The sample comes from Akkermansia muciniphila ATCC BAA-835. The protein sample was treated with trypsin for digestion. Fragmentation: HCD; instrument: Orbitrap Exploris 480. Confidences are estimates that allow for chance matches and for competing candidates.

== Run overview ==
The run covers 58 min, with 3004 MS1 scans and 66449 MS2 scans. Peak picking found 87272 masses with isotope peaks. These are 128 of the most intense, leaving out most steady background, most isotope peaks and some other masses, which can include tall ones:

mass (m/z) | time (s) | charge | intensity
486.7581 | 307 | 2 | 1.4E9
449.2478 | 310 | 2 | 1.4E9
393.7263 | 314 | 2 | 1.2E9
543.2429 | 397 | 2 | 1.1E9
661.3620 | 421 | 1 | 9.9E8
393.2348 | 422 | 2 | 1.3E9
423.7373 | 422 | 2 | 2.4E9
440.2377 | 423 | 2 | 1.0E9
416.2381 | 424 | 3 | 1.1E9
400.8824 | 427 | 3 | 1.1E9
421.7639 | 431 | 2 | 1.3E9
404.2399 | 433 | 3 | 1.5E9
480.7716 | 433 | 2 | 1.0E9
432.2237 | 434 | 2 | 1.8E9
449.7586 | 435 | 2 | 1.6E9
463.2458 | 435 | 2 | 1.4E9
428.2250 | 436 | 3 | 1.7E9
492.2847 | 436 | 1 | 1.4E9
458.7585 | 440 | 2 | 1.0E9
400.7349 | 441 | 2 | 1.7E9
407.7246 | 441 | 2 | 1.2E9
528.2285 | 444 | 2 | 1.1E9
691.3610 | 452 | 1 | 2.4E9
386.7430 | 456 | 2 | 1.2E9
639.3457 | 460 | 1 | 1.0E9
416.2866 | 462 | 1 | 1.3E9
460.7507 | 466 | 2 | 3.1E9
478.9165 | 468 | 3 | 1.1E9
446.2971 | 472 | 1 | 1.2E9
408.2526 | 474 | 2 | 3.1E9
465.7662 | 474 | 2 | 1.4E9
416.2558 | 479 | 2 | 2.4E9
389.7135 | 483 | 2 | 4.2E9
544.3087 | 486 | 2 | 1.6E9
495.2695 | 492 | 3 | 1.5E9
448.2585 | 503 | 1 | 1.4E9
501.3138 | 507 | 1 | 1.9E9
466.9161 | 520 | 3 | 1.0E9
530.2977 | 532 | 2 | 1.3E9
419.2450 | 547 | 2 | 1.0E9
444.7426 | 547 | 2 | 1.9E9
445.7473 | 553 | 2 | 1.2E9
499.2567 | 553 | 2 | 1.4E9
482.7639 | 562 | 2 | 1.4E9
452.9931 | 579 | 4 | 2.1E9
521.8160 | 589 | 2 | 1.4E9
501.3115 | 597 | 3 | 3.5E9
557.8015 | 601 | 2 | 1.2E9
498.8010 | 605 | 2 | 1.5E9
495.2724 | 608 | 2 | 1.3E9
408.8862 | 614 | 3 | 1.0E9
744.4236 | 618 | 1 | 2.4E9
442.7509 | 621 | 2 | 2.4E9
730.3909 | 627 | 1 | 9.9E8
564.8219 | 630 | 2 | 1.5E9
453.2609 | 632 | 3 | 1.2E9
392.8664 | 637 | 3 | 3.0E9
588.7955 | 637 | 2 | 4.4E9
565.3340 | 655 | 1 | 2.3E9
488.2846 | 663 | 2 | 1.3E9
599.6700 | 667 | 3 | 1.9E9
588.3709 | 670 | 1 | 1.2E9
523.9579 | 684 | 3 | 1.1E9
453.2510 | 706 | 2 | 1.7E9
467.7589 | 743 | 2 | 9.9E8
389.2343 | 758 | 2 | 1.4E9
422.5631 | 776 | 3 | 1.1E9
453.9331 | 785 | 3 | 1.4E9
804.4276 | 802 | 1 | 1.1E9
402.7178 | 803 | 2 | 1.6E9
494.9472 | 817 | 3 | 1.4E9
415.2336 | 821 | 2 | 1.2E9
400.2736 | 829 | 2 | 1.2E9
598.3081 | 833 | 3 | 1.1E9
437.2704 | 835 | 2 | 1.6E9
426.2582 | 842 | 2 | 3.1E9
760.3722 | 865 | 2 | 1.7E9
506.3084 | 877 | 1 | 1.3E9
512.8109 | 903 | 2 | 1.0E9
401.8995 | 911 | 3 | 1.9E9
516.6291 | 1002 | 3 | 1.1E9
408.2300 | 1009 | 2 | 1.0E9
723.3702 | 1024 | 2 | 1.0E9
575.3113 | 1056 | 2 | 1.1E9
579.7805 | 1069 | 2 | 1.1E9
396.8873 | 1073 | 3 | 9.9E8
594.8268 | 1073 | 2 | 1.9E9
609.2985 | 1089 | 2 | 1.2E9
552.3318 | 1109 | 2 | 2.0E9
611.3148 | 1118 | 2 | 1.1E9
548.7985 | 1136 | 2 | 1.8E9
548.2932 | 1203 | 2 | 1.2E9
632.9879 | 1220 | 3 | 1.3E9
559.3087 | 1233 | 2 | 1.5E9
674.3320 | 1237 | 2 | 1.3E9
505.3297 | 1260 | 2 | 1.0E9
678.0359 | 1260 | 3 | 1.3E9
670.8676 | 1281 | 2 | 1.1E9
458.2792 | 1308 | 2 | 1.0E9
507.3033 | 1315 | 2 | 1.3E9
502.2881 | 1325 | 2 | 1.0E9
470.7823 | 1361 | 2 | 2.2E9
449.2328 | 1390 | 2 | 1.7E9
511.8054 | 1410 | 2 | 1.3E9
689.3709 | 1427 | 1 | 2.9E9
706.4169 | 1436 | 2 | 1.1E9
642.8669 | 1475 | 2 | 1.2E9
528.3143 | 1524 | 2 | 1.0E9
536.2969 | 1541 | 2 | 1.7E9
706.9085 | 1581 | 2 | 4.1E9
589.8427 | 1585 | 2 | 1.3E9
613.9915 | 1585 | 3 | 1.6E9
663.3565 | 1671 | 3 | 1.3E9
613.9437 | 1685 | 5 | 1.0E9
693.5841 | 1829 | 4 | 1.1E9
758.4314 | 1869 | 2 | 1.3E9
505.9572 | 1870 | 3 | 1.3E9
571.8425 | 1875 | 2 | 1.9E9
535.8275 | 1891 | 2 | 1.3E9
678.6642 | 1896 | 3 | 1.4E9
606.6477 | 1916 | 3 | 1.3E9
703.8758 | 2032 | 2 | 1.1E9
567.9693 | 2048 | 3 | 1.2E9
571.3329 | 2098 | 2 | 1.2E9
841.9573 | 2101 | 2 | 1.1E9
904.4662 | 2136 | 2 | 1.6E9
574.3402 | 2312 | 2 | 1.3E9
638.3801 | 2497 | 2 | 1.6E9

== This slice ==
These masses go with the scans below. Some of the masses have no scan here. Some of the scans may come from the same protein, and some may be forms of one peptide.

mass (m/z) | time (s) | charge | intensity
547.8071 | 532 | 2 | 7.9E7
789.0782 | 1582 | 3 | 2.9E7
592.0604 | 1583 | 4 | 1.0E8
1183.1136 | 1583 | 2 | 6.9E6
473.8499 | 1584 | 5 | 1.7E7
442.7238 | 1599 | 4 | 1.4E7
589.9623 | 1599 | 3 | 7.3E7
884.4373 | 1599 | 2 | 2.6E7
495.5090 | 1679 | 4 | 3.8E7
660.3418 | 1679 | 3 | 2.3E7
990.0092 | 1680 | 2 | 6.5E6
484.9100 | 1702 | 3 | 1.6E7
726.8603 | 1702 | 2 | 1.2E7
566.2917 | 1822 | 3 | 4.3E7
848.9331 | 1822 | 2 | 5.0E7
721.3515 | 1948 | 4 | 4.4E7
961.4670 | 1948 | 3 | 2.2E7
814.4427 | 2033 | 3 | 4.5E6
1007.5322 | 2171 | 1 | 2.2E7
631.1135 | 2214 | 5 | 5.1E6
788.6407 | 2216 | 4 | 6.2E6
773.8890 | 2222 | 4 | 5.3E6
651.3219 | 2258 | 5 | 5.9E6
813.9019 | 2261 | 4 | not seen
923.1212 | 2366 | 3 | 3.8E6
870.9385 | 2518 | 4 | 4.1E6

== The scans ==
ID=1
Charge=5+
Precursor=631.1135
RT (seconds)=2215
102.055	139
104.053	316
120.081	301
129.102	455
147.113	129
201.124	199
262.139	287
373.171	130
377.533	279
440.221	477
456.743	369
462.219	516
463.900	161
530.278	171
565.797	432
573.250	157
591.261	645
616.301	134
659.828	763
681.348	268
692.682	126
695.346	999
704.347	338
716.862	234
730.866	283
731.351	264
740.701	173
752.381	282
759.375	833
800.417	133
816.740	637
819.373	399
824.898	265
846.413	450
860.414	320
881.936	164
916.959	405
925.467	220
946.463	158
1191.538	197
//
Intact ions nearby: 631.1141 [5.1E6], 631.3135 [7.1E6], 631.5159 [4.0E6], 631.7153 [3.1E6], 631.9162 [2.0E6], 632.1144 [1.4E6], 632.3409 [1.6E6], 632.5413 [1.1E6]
Peptide: RVDRFTHFAMGAAGMALKDSGLDLEAEDK [confident]
Source protein: 3-oxoacyl-[acyl-carrier-protein] synthase 2 (Amuc_1327, B2UKM8)
Fragment matches: 695.346 (b12^2+) | 759.375 (b14^2+) | 659.828 (b11^2+) | 591.261 (y5) | 816.740 (b23^3+) | 462.219 (y4) | 440.221 (b11^3+) | 129.102 (y1-H2O) | 846.413 (y16^2+) | 565.797 (b9^2+) | 916.959 (b17^2+) | 819.373 (y7) | 456.743 (b7^2+) | 704.347 (y6) | 860.414 (b16^2+) | 104.053 (M immonium) | 120.081 (b2-NH3^2+) | 262.139 (y2) | 730.866 (b13^2+) | 752.381 (y14^2+) | 377.533 (b9^3+) | 824.898 (b15^2+) | 716.862 (y13^2+) | 1191.538 (y11) | 740.701 (b21^3+) | 530.278 (b8^2+) | 881.936 (y17^2+) | 463.900 (b12^3+) | 573.250 (y5-H2O) | 102.055 (E immonium) | 373.171 (y3-H2O) | 147.113 (y1) | 692.682 (b19^3+)

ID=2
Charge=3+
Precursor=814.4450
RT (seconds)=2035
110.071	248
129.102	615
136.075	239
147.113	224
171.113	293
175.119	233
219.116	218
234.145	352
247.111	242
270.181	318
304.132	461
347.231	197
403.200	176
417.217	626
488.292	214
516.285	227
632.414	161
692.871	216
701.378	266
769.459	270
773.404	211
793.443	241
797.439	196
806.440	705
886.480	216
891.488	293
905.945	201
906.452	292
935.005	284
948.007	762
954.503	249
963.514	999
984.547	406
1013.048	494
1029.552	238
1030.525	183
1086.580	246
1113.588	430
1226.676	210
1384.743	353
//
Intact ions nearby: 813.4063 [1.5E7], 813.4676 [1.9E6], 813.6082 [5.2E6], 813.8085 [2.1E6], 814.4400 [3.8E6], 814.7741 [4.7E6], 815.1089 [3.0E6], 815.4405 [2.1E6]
Peptide: IGVM(+15.99)VGSGIGGLGTLESQHATLLSK [confident]
Source protein: 3-oxoacyl-[acyl-carrier-protein] synthase 2 (Amuc_1327, B2UKM8)
Fragment matches: 963.514 (y20^2+) | 806.440 (y16^2+) | 417.217 (b4) | 129.102 (y1-H2O) | 1013.048 (y21^2+) | 304.132 (internal GVM(+15.99)) | 1113.588 (y10) | 984.547 (y9) | 1384.743 (y13) | 234.145 (y2) | 270.181 (b3) | 891.488 (y18^2+) | 171.113 (b2) | 935.005 (y19^2+) | 769.459 (y7) | 954.503 (y20-H2O^2+) | 110.071 (H immonium) | 1086.580 (y22^2+) | 247.111 (internal VM(+15.99)) | 516.285 (b5) | 147.113 (y1) | 219.116 (internal VM(+15.99)-CO) | 692.871 (y13^2+) | 488.292 (a5) | 1226.676 (y11) | 347.231 (y3) | 797.439 (y16-H2O^2+) | 403.200 (internal GVM(+15.99)V)

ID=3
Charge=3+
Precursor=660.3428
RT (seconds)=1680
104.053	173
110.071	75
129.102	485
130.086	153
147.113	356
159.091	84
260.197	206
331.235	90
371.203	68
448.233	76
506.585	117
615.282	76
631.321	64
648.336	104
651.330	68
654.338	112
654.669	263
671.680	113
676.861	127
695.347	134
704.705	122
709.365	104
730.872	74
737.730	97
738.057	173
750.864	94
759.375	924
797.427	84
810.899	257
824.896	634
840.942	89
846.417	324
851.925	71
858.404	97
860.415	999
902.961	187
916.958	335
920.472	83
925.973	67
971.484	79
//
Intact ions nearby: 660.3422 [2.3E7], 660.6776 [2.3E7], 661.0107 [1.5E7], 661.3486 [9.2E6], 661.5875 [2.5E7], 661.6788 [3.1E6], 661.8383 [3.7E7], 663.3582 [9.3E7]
Compared with scan 1, the neutral mass is about 1172.52 Da lighter. The peaks in common include scan 1's b12^2+, b13^2+, b14^2+, b15^2+, b16^2+, b17^2+ and y1.
Peptide: RVDRFTHFAMGAAGMALK [confident]
Source protein: 3-oxoacyl-[acyl-carrier-protein] synthase 2 (Amuc_1327, B2UKM8)
Fragment matches: 860.415 (b16^2+) | 759.375 (b14^2+) | 824.896 (b15^2+) | 129.102 (y1-H2O) | 147.113 (y1) | 916.958 (b17^2+) | 654.669 (p-NH3^3+) | 260.197 (y2) | 902.961 (y17-H2O^2+) | 104.053 (M immonium) | 130.086 (y1-NH3) | 695.347 (b12^2+) | 654.338 (p-H2O^3+) | 750.864 (b14-NH3^2+) | 331.235 (y3) | 920.472 (y10) | 448.233 (b7-NH3^2+) | 110.071 (H immonium) | 730.872 (b13^2+) | 371.203 (b3) | 631.321 (b10^2+)

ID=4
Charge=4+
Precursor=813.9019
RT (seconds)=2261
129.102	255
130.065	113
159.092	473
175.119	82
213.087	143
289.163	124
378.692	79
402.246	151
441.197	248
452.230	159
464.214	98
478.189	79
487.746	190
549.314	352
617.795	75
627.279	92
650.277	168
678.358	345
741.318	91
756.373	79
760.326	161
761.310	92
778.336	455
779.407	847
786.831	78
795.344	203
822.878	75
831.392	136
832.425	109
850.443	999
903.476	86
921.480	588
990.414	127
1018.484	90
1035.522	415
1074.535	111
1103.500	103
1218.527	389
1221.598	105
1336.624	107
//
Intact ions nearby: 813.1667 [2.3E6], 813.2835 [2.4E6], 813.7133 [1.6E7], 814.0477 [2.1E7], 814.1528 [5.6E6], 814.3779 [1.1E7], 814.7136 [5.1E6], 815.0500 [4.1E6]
Peptide: VDRFTHFAMGAAGMALKDSGLDLEAEDKTR [possible]
Source protein: 3-oxoacyl-[acyl-carrier-protein] synthase 2 (Amuc_1327, B2UKM8), if the peptide is right
Fragment matches: 487.746 (b8^2+) | 452.230 (b7^2+) | 831.392 (y7-NH3) | 1074.535 (y21^2+) | 175.119 (y1) | 756.373 (b6) | 378.692 (b6^2+)
Probable second peptide in the scan: DGKYGEQPDLDWNAATEFINR, 3+, precursor 813.71. Ions: 289.163 (y2) | 402.246 (y3) | 464.214 (b4) | 549.314 (y4) | 650.277 (b6) | 678.358 (y5) | 778.336 (b7) | 779.407 (y6) | 850.443 (y7) | 921.480 (y8) | 990.414 (b9) | 1035.522 (y9) | 1103.500 (b10) | 1218.527 (b11) | 1221.598 (y10) | 1336.624 (y11)

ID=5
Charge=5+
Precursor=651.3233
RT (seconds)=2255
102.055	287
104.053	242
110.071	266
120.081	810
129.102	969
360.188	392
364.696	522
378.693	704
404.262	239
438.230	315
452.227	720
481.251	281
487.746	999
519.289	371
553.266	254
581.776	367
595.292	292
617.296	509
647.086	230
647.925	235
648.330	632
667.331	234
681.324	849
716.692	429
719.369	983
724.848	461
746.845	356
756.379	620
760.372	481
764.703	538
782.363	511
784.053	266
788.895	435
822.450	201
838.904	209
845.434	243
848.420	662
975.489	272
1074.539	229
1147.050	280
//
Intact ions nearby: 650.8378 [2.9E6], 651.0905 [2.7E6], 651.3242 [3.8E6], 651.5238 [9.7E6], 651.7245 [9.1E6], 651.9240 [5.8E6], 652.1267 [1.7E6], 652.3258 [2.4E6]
Peptide: VDRFTHFAMGAAGMALKDSGLDLEAEDKTR [confident]
Source protein: 3-oxoacyl-[acyl-carrier-protein] synthase 2 (Amuc_1327, B2UKM8)
Fragment matches: 487.746 (b8^2+) | 719.369 (y6) | 681.324 (b13^2+) | 120.081 (F immonium) | 452.227 (b7^2+) | 378.693 (b6^2+) | 648.330 (y5) | 756.379 (b6) | 764.703 (b22^3+) | 782.363 (b15^2+) | 617.296 (b11^2+) | 760.372 (y22^3+) | 724.848 (y13^2+) | 788.895 (y14^2+) | 716.692 (y21^3+) | 360.188 (y6^2+) | 519.289 (y4) | 581.776 (b10^2+) | 746.845 (b14^2+) | 102.055 (E immonium) | 481.251 (y8^2+) | 784.053 (y23^3+) | 110.071 (H immonium) | 553.266 (b9^2+) | 845.434 (y15^2+) | 104.053 (M immonium) | 404.262 (y3) | 667.331 (y12^2+) | 1074.539 (y21^2+) | 838.904 (b16^2+)

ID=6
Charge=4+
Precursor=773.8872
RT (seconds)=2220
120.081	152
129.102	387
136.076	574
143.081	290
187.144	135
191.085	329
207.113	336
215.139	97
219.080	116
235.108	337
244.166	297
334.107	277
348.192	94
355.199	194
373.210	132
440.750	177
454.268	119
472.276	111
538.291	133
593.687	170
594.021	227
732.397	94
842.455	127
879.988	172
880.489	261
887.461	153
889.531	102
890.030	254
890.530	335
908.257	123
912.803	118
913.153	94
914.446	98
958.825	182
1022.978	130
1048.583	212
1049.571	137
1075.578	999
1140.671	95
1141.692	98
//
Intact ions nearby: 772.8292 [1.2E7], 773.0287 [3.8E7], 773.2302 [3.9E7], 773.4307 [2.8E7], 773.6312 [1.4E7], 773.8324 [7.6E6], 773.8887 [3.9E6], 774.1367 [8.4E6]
Peptide: SMDVTGYSTKIAGEVKDFDPAPYFKTPK [possible]
Source protein: 3-oxoacyl-[acyl-carrier-protein] synthase 2 (Amuc_1327, B2UKM8), if the peptide is right
Fragment matches: 136.076 (Y immonium) | 129.102 (y1-H2O) | 191.085 (a2) | 244.166 (y2) | 334.107 (b3) | 880.489 (y7) | 1048.583 (y9) | 958.825 (y26^3+) | 440.750 (y7^2+) | 887.461 (y24^3+) | 120.081 (F immonium) | 1022.978 (b19^2+) | 219.080 (b2)

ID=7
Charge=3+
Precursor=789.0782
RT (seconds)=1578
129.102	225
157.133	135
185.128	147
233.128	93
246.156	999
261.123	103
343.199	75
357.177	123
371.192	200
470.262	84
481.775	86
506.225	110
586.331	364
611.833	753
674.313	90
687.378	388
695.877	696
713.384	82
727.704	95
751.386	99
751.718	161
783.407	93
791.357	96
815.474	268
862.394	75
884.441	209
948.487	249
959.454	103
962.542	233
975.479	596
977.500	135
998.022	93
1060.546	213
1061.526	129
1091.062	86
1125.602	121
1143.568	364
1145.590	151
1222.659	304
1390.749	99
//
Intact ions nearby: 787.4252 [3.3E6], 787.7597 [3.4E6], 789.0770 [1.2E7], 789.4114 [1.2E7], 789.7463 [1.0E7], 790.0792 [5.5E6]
Peptide: IAGEVKDFDPAPYFKTPKDAR [confident]
Source protein: 3-oxoacyl-[acyl-carrier-protein] synthase 2 (Amuc_1327, B2UKM8)
Fragment matches: 246.156 (y2) | 611.833 (y10^2+) | 695.877 (y12^2+) | 975.479 (b9) | 687.378 (y6) | 1143.568 (b11) | 586.331 (y5) | 1222.659 (y10) | 815.474 (y7) | 948.487 (y16^2+) | 962.542 (y8) | 1060.546 (b19^2+) | 884.441 (y15^2+) | 371.192 (b4) | 751.718 (y20^3+ isotope) | 185.128 (b2) | 157.133 (a2) | 357.177 (internal AGEV) | 1125.602 (y9) | 506.225 (internal KDFD) | 261.123 (internal PY) | 1390.749 (y12) | 751.386 (y20^3+) | 727.704 (y19^3+) | 998.022 (y17^2+) | 783.407 (p-NH3^3+) | 233.128 (internal PY-CO) | 481.775 (y8^2+) | 1091.062 (y19^2+) | 470.262 (b5) | 713.384 (b7) | 343.199 (a4)

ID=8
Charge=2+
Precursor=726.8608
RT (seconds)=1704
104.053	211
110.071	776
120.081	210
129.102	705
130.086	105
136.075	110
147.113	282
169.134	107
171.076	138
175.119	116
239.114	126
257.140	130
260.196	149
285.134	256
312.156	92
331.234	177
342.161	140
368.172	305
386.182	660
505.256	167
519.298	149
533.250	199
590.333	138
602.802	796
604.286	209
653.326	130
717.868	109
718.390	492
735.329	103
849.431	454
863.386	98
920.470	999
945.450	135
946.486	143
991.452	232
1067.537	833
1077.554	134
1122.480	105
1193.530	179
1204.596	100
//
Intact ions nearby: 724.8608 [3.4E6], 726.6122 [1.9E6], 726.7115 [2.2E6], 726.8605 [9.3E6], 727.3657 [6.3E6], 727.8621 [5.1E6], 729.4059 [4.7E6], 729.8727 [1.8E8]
Compared with scan 3, this peptide measures about 526.30 Da lighter. The peaks in common include that scan's y1, y2, y3 and y10.
Peptide: FTHFAMGAAGMALK [confident]
Source protein: 3-oxoacyl-[acyl-carrier-protein] synthase 2 (Amuc_1327, B2UKM8)
Fragment matches: 920.470 (y10) | 1067.537 (y11) | 602.802 (y12^2+) | 110.071 (H immonium) | 129.102 (y1-H2O) | 386.182 (b3) | 718.390 (y8) | 849.431 (y9) | 368.172 (b3-H2O) | 147.113 (y1) | 285.134 (internal HF) | 991.452 (b10) | 104.053 (M immonium) | 120.081 (F immonium) | 604.286 (b5) | 533.250 (b4) | 1193.530 (b12) | 331.234 (y3) | 505.256 (a4) | 260.196 (y2) | 519.298 (y5) | 590.333 (y6) | 653.326 (y13^2+) | 257.140 (internal HF-CO) | 239.114 (internal TH) | 1122.480 (b11) | 130.086 (y1-NH3) | 735.329 (b6) | 1204.596 (y12) | 863.386 (b8)

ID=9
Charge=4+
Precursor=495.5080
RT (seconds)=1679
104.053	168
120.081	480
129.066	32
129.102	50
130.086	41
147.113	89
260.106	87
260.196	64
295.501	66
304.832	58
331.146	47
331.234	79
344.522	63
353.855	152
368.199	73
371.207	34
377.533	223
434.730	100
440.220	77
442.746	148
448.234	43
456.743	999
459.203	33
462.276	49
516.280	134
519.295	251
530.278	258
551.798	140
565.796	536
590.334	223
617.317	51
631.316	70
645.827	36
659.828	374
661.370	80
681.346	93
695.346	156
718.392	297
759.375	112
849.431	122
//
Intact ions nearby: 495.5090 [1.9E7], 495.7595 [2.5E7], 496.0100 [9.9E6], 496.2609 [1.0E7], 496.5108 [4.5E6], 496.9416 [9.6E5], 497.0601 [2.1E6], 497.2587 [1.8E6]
Same neutral mass as scan 3, in a different charge state and at about the same time. The peaks in common include scan 3's b3, b10^2+, b12^2+, b14^2+, y1, y2 and y3.
Peptide: RVDRFTHFAMGAAGMALK [confident]
Source protein: 3-oxoacyl-[acyl-carrier-protein] synthase 2 (Amuc_1327, B2UKM8)
Fragment matches: 456.743 (b7^2+) | 565.796 (b9^2+) | 120.081 (b2-NH3^2+) | 659.828 (b11^2+) | 718.392 (y8) | 530.278 (b8^2+) | 519.295 (y5) | 590.334 (y6) | 377.533 (b9^3+) | 104.053 (M immonium) | 695.346 (b12^2+) | 353.855 (b8^3+) | 849.431 (y9) | 759.375 (b14^2+) | 147.113 (y1) | 260.106 (internal AMG) | 661.370 (y7) | 331.234 (y3) | 440.220 (b11^3+) | 631.316 (b10^2+) | 260.196 (y2) | 304.832 (b7^3+) | 129.102 (y1-H2O) | 462.276 (y4) | 331.146 (internal AMGA) | 448.234 (b7-NH3^2+) | 130.086 (y1-NH3) | 371.207 (b3) | 129.066 (internal GA)

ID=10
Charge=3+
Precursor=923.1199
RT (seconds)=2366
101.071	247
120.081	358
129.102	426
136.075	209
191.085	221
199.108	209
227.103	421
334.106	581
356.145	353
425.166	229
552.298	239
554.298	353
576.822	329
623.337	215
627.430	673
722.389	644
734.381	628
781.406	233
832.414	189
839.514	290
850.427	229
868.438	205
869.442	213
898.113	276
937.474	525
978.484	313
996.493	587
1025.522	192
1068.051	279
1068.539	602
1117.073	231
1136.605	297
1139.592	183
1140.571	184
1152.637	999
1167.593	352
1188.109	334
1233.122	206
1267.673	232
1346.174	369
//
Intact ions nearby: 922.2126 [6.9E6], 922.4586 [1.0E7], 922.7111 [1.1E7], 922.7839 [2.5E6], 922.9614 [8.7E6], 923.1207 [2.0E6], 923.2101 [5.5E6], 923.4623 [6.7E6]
Peptide: SMDVTGYSTKIAGEVKDFDPAPYFK at M+1 [possible]
Source protein: 3-oxoacyl-[acyl-carrier-protein] synthase 2 (Amuc_1327, B2UKM8), if the peptide is right
Fragment matches: 722.389 (y6) | 334.106 (b3) | 129.102 (y1-H2O) | 120.081 (F immonium) | 554.298 (y4) | 1167.593 (y21^2+) | 1117.073 (y20^2+) | 191.085 (a2) | 136.075 (Y immonium)

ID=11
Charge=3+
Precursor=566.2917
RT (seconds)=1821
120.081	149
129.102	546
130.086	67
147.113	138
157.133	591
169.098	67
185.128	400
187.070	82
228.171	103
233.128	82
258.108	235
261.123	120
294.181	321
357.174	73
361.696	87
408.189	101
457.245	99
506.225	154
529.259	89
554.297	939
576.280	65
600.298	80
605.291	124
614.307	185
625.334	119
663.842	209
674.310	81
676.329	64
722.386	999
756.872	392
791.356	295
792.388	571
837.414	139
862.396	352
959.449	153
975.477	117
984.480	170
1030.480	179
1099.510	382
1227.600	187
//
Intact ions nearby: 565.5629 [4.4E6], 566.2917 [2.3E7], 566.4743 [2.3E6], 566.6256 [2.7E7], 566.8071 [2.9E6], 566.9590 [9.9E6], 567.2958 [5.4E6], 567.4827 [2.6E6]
Relative to scan 7, this peptide measures about 668.36 Da lighter. Shared peaks include scan 7's b2 and b9. Shifted by that mass: scan 7's y7 to 147.113 (y1 here), y8 to 294.181 (y2 here), y9 to 457.245 (y3 here), y10 to 554.297 (y4 here), y12 to 722.386 (y6 here).
Peptide: IAGEVKDFDPAPYFK [confident]
Source protein: 3-oxoacyl-[acyl-carrier-protein] synthase 2 (Amuc_1327, B2UKM8)
Fragment matches: 722.386 (y6) | 554.297 (y4) | 157.133 (a2) | 792.388 (y14^2+) | 129.102 (y1-H2O) | 185.128 (b2) | 756.872 (y13^2+) | 1099.510 (y9) | 294.181 (y2) | 258.108 (internal AGE) | 663.842 (y11^2+) | 1227.600 (y10) | 614.307 (y10^2+) | 984.480 (y8) | 506.225 (internal KDFD) | 120.081 (F immonium) | 837.414 (y7) | 147.113 (y1) | 261.123 (internal PY) | 625.334 (y5) | 975.477 (b9) | 228.171 (internal VK) | 408.189 (internal PYF) | 457.245 (y3) | 361.696 (y6^2+) | 187.070 (internal GE) | 233.128 (internal PY-CO) | 357.174 (internal AGEV) | 130.086 (y1-NH3) | 169.098 (internal PA) | 576.280 (internal PAPYF)

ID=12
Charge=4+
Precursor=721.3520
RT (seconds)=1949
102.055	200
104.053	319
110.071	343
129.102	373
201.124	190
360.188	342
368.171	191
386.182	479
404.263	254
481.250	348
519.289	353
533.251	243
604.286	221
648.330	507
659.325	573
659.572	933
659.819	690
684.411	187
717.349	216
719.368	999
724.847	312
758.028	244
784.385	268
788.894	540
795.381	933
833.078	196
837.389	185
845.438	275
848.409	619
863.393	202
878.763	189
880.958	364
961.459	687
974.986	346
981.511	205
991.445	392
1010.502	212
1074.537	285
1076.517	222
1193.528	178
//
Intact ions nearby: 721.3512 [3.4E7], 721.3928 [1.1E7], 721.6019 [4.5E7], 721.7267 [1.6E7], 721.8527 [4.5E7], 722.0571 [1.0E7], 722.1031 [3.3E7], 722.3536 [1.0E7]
Against scan 5, this peptide measures about 370.20 Da lighter. The peaks in common include that scan's y5, y6, y6^2+, y8^2+, y13^2+, y14^2+, y15^2+ and y21^2+. Shifted by that mass, divided by the ion's charge: scan 5's b6 to 386.182 (b3 here), b9^2+ to 368.171 (b6^2+ here).
Peptide: FTHFAMGAAGMALKDSGLDLEAEDKTR [confident]
Source protein: 3-oxoacyl-[acyl-carrier-protein] synthase 2 (Amuc_1327, B2UKM8)
Fragment matches: 719.368 (y6) | 659.572 (y25^4+ isotope) | 659.819 (y25^4+ 2nd isotope) | 961.459 (b19^2+) | 848.409 (y7) | 659.325 (y25^4+) | 788.894 (y14^2+) | 648.330 (y5) | 386.182 (b3) | 991.445 (b10) | 880.958 (y16^2+) | 519.289 (y4) | 481.250 (y8^2+) | 974.986 (y18^2+) | 110.071 (H immonium) | 360.188 (y6^2+) | 104.053 (M immonium) | 724.847 (y13^2+) | 1074.537 (y21^2+) | 845.438 (y15^2+) | 404.263 (y3) | 533.251 (b4) | 1076.517 (y9) | 604.286 (b5) | 1010.502 (y19^2+) | 863.393 (b8) | 102.055 (E immonium) | 833.078 (y24^3+) | 368.171 (b6^2+) | 878.763 (y25^3+) | 1193.528 (b12)

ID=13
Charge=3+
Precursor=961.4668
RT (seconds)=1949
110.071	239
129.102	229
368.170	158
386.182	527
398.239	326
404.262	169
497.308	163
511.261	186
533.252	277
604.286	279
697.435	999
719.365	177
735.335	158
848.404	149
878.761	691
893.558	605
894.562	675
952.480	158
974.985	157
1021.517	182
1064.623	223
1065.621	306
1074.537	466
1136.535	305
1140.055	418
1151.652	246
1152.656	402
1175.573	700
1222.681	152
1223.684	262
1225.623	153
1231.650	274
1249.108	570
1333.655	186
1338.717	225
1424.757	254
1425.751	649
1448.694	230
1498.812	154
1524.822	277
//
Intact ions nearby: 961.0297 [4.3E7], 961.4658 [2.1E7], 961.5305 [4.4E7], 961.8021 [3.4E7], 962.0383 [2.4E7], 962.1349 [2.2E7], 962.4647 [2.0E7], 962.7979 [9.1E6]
Same neutral mass as scan 12, in a different charge state and at about the same time. Recurring here: scan 12's b5, b6^2+, y3, y6, y7, y18^2+, y21^2+ and y25^3+.
Peptide: FTHFAMGAAGMALKDSGLDLEAEDKTR [probable]
Source protein: 3-oxoacyl-[acyl-carrier-protein] synthase 2 (Amuc_1327, B2UKM8)
Fragment matches: 1175.573 (y23^2+) | 878.761 (y25^3+) | 1249.108 (y24^2+) | 386.182 (b3) | 1074.537 (y21^2+) | 1140.055 (y22^2+) | 604.286 (b5) | 533.252 (b4) | 110.071 (H immonium) | 1448.694 (y13) | 1333.655 (y12) | 719.365 (y6) | 404.262 (y3) | 368.170 (b6^2+) | 735.335 (b6) | 974.985 (y18^2+) | 848.404 (y7)
Probable second peptide in the scan: VGIQVSDASGNPVPLAQLR, 2+, precursor 961.03. Ions: 398.239 (b4) | 497.308 (b5) | 697.435 (y6) | 893.558 (y8) | 1064.623 (y10) | 1151.652 (y11) | 1424.757 (y14)

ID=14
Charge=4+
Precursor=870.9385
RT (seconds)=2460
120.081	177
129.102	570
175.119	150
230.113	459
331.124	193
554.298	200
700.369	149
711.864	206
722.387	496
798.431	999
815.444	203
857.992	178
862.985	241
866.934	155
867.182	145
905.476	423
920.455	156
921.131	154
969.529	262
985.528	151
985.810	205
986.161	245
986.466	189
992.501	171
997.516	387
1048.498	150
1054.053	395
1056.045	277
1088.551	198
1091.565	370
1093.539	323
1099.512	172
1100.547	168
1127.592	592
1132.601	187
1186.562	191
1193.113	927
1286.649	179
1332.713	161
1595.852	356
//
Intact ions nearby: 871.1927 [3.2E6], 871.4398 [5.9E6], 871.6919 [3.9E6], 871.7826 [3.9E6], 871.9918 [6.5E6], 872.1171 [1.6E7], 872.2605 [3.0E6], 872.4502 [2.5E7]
Relative to scan 11, the neutral mass is about 1783.87 Da heavier. Shared peaks include scan 11's y4, y6 and y9.
Peptide: SGIDTIKSMDVTGYSTKIAGEVKDFDPAPYFK [possible]
Source protein: 3-oxoacyl-[acyl-carrier-protein] synthase 2 (Amuc_1327, B2UKM8), if the peptide is right
Fragment matches: 129.102 (y1-H2O) | 722.387 (y6) | 554.298 (y4) | 1088.551 (y19^2+) | 120.081 (F immonium) | 1099.512 (y9) | 920.455 (b26^3+) | 1048.498 (b10)

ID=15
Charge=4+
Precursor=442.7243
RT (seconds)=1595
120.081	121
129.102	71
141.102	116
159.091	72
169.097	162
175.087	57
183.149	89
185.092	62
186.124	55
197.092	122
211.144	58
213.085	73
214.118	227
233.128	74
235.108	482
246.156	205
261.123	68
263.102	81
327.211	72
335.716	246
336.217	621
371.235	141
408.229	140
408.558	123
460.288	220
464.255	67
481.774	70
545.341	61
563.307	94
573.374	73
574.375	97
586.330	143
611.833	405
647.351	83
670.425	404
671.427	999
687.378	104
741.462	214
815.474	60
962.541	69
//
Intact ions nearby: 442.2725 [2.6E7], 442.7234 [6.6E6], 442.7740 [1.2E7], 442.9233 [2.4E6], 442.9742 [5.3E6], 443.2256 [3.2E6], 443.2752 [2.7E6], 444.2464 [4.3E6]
Relative to scan 7, the neutral mass is about 597.34 Da lighter. Shared peaks include that scan's y2, y5, y6, y7, y8, y8^2+ and y10^2+.
Peptide: DFDPAPYFKTPKDAR [confident]
Source protein: 3-oxoacyl-[acyl-carrier-protein] synthase 2 (Amuc_1327, B2UKM8)
Fragment matches: 235.108 (a2) | 611.833 (y10^2+) | 246.156 (y2) | 586.330 (y5) | 120.081 (F immonium) | 687.378 (y6) | 563.307 (y9^2+) | 647.351 (y11^2+) | 263.102 (b2) | 481.774 (y8^2+) | 962.541 (y8) | 464.255 (y12^3+) | 815.474 (y7)

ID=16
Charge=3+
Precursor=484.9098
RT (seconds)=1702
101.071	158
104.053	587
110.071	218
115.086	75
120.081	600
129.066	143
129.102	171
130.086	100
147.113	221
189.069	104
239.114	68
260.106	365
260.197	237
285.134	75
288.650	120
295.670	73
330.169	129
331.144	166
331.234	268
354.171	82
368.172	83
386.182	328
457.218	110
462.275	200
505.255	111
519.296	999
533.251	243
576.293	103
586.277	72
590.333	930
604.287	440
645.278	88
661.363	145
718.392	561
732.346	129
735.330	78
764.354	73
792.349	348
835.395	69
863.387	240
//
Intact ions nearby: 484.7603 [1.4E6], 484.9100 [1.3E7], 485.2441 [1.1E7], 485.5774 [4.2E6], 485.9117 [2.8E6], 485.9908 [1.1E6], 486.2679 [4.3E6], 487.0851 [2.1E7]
The same neutral mass as scan 8, at another charge and at about the same time. Shared peaks include that scan's b6, b8, y1, y2, y3, y5, y6 and y8.
Peptide: FTHFAMGAAGMALK [confident]
Source protein: 3-oxoacyl-[acyl-carrier-protein] synthase 2 (Amuc_1327, B2UKM8)
Fragment matches: 519.296 (y5) | 590.333 (y6) | 120.081 (F immonium) | 104.053 (M immonium) | 718.392 (y8) | 604.287 (b5) | 260.106 (internal AMG) | 792.349 (b7) | 386.182 (b3) | 331.234 (y3) | 533.251 (b4) | 863.387 (b8) | 260.197 (y2) | 147.113 (y1) | 110.071 (H immonium) | 462.275 (y4) | 129.102 (y1-H2O) | 331.144 (internal AMGA) | 101.071 (internal GA-CO) | 129.066 (internal GA) | 505.255 (a4) | 457.218 (internal THFA) | 189.069 (internal MG) | 576.293 (a5) | 130.086 (y1-NH3) | 368.172 (b6^2+) | 735.330 (b6) | 285.134 (internal HF) | 764.354 (a7) | 295.670 (y6^2+) | 586.277 (b5-H2O) | 835.395 (a8) | 239.114 (internal TH)

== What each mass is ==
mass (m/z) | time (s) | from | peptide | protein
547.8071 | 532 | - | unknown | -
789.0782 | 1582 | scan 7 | IAGEVKDFDPAPYFKTPKDAR | 3-oxoacyl-[acyl-carrier-protein] synthase 2 (B2UKM8)
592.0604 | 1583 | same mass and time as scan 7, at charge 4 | IAGEVKDFDPAPYFKTPKDAR | 3-oxoacyl-[acyl-carrier-protein] synthase 2 (B2UKM8)
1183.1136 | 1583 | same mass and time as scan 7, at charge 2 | IAGEVKDFDPAPYFKTPKDAR | 3-oxoacyl-[acyl-carrier-protein] synthase 2 (B2UKM8)
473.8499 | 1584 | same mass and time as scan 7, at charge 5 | IAGEVKDFDPAPYFKTPKDAR | 3-oxoacyl-[acyl-carrier-protein] synthase 2 (B2UKM8)
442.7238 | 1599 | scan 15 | DFDPAPYFKTPKDAR | 3-oxoacyl-[acyl-carrier-protein] synthase 2 (B2UKM8)
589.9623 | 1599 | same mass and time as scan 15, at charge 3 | DFDPAPYFKTPKDAR | 3-oxoacyl-[acyl-carrier-protein] synthase 2 (B2UKM8)
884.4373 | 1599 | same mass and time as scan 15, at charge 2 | DFDPAPYFKTPKDAR | 3-oxoacyl-[acyl-carrier-protein] synthase 2 (B2UKM8)
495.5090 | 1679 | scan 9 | RVDRFTHFAMGAAGMALK | 3-oxoacyl-[acyl-carrier-protein] synthase 2 (B2UKM8)
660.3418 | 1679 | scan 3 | RVDRFTHFAMGAAGMALK | 3-oxoacyl-[acyl-carrier-protein] synthase 2 (B2UKM8)
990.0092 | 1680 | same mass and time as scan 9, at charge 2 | RVDRFTHFAMGAAGMALK | 3-oxoacyl-[acyl-carrier-protein] synthase 2 (B2UKM8)
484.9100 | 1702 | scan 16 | FTHFAMGAAGMALK | 3-oxoacyl-[acyl-carrier-protein] synthase 2 (B2UKM8)
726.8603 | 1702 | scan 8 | FTHFAMGAAGMALK | 3-oxoacyl-[acyl-carrier-protein] synthase 2 (B2UKM8)
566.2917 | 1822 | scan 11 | IAGEVKDFDPAPYFK | 3-oxoacyl-[acyl-carrier-protein] synthase 2 (B2UKM8)
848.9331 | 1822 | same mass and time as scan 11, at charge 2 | IAGEVKDFDPAPYFK | 3-oxoacyl-[acyl-carrier-protein] synthase 2 (B2UKM8)
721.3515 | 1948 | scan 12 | FTHFAMGAAGMALKDSGLDLEAEDKTR | 3-oxoacyl-[acyl-carrier-protein] synthase 2 (B2UKM8)
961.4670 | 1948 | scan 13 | FTHFAMGAAGMALKDSGLDLEAEDKTR | 3-oxoacyl-[acyl-carrier-protein] synthase 2 (B2UKM8)
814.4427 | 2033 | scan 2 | IGVM(+15.99)VGSGIGGLGTLESQHATLLSK | 3-oxoacyl-[acyl-carrier-protein] synthase 2 (B2UKM8)
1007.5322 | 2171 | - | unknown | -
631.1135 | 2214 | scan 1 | RVDRFTHFAMGAAGMALKDSGLDLEAEDK | 3-oxoacyl-[acyl-carrier-protein] synthase 2 (B2UKM8)
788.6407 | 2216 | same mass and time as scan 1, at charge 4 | RVDRFTHFAMGAAGMALKDSGLDLEAEDK | 3-oxoacyl-[acyl-carrier-protein] synthase 2 (B2UKM8)
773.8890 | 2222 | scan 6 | SMDVTGYSTKIAGEVKDFDPAPYFKTPK (uncertain) | 3-oxoacyl-[acyl-carrier-protein] synthase 2 (B2UKM8), if the peptide is right
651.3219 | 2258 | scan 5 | VDRFTHFAMGAAGMALKDSGLDLEAEDKTR | 3-oxoacyl-[acyl-carrier-protein] synthase 2 (B2UKM8)
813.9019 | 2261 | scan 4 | VDRFTHFAMGAAGMALKDSGLDLEAEDKTR (uncertain) | 3-oxoacyl-[acyl-carrier-protein] synthase 2 (B2UKM8), if the peptide is right
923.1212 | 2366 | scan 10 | SMDVTGYSTKIAGEVKDFDPAPYFK at M+1 (uncertain) | 3-oxoacyl-[acyl-carrier-protein] synthase 2 (B2UKM8), if the peptide is right
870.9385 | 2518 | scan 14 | SGIDTIKSMDVTGYSTKIAGEVKDFDPAPYFK (uncertain) | 3-oxoacyl-[acyl-carrier-protein] synthase 2 (B2UKM8), if the peptide is right

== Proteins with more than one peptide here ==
- Scans 1, 2, 3, 5, 7, 8, 9, 11, 12, 13, 15 and 16: 9 peptides of 3-oxoacyl-[acyl-carrier-protein] synthase 2 (Amuc_1327, B2UKM8). These scans cover residues 50-126 of its 415 residues. Scans 4, 6, 10 and 14 may belong here too.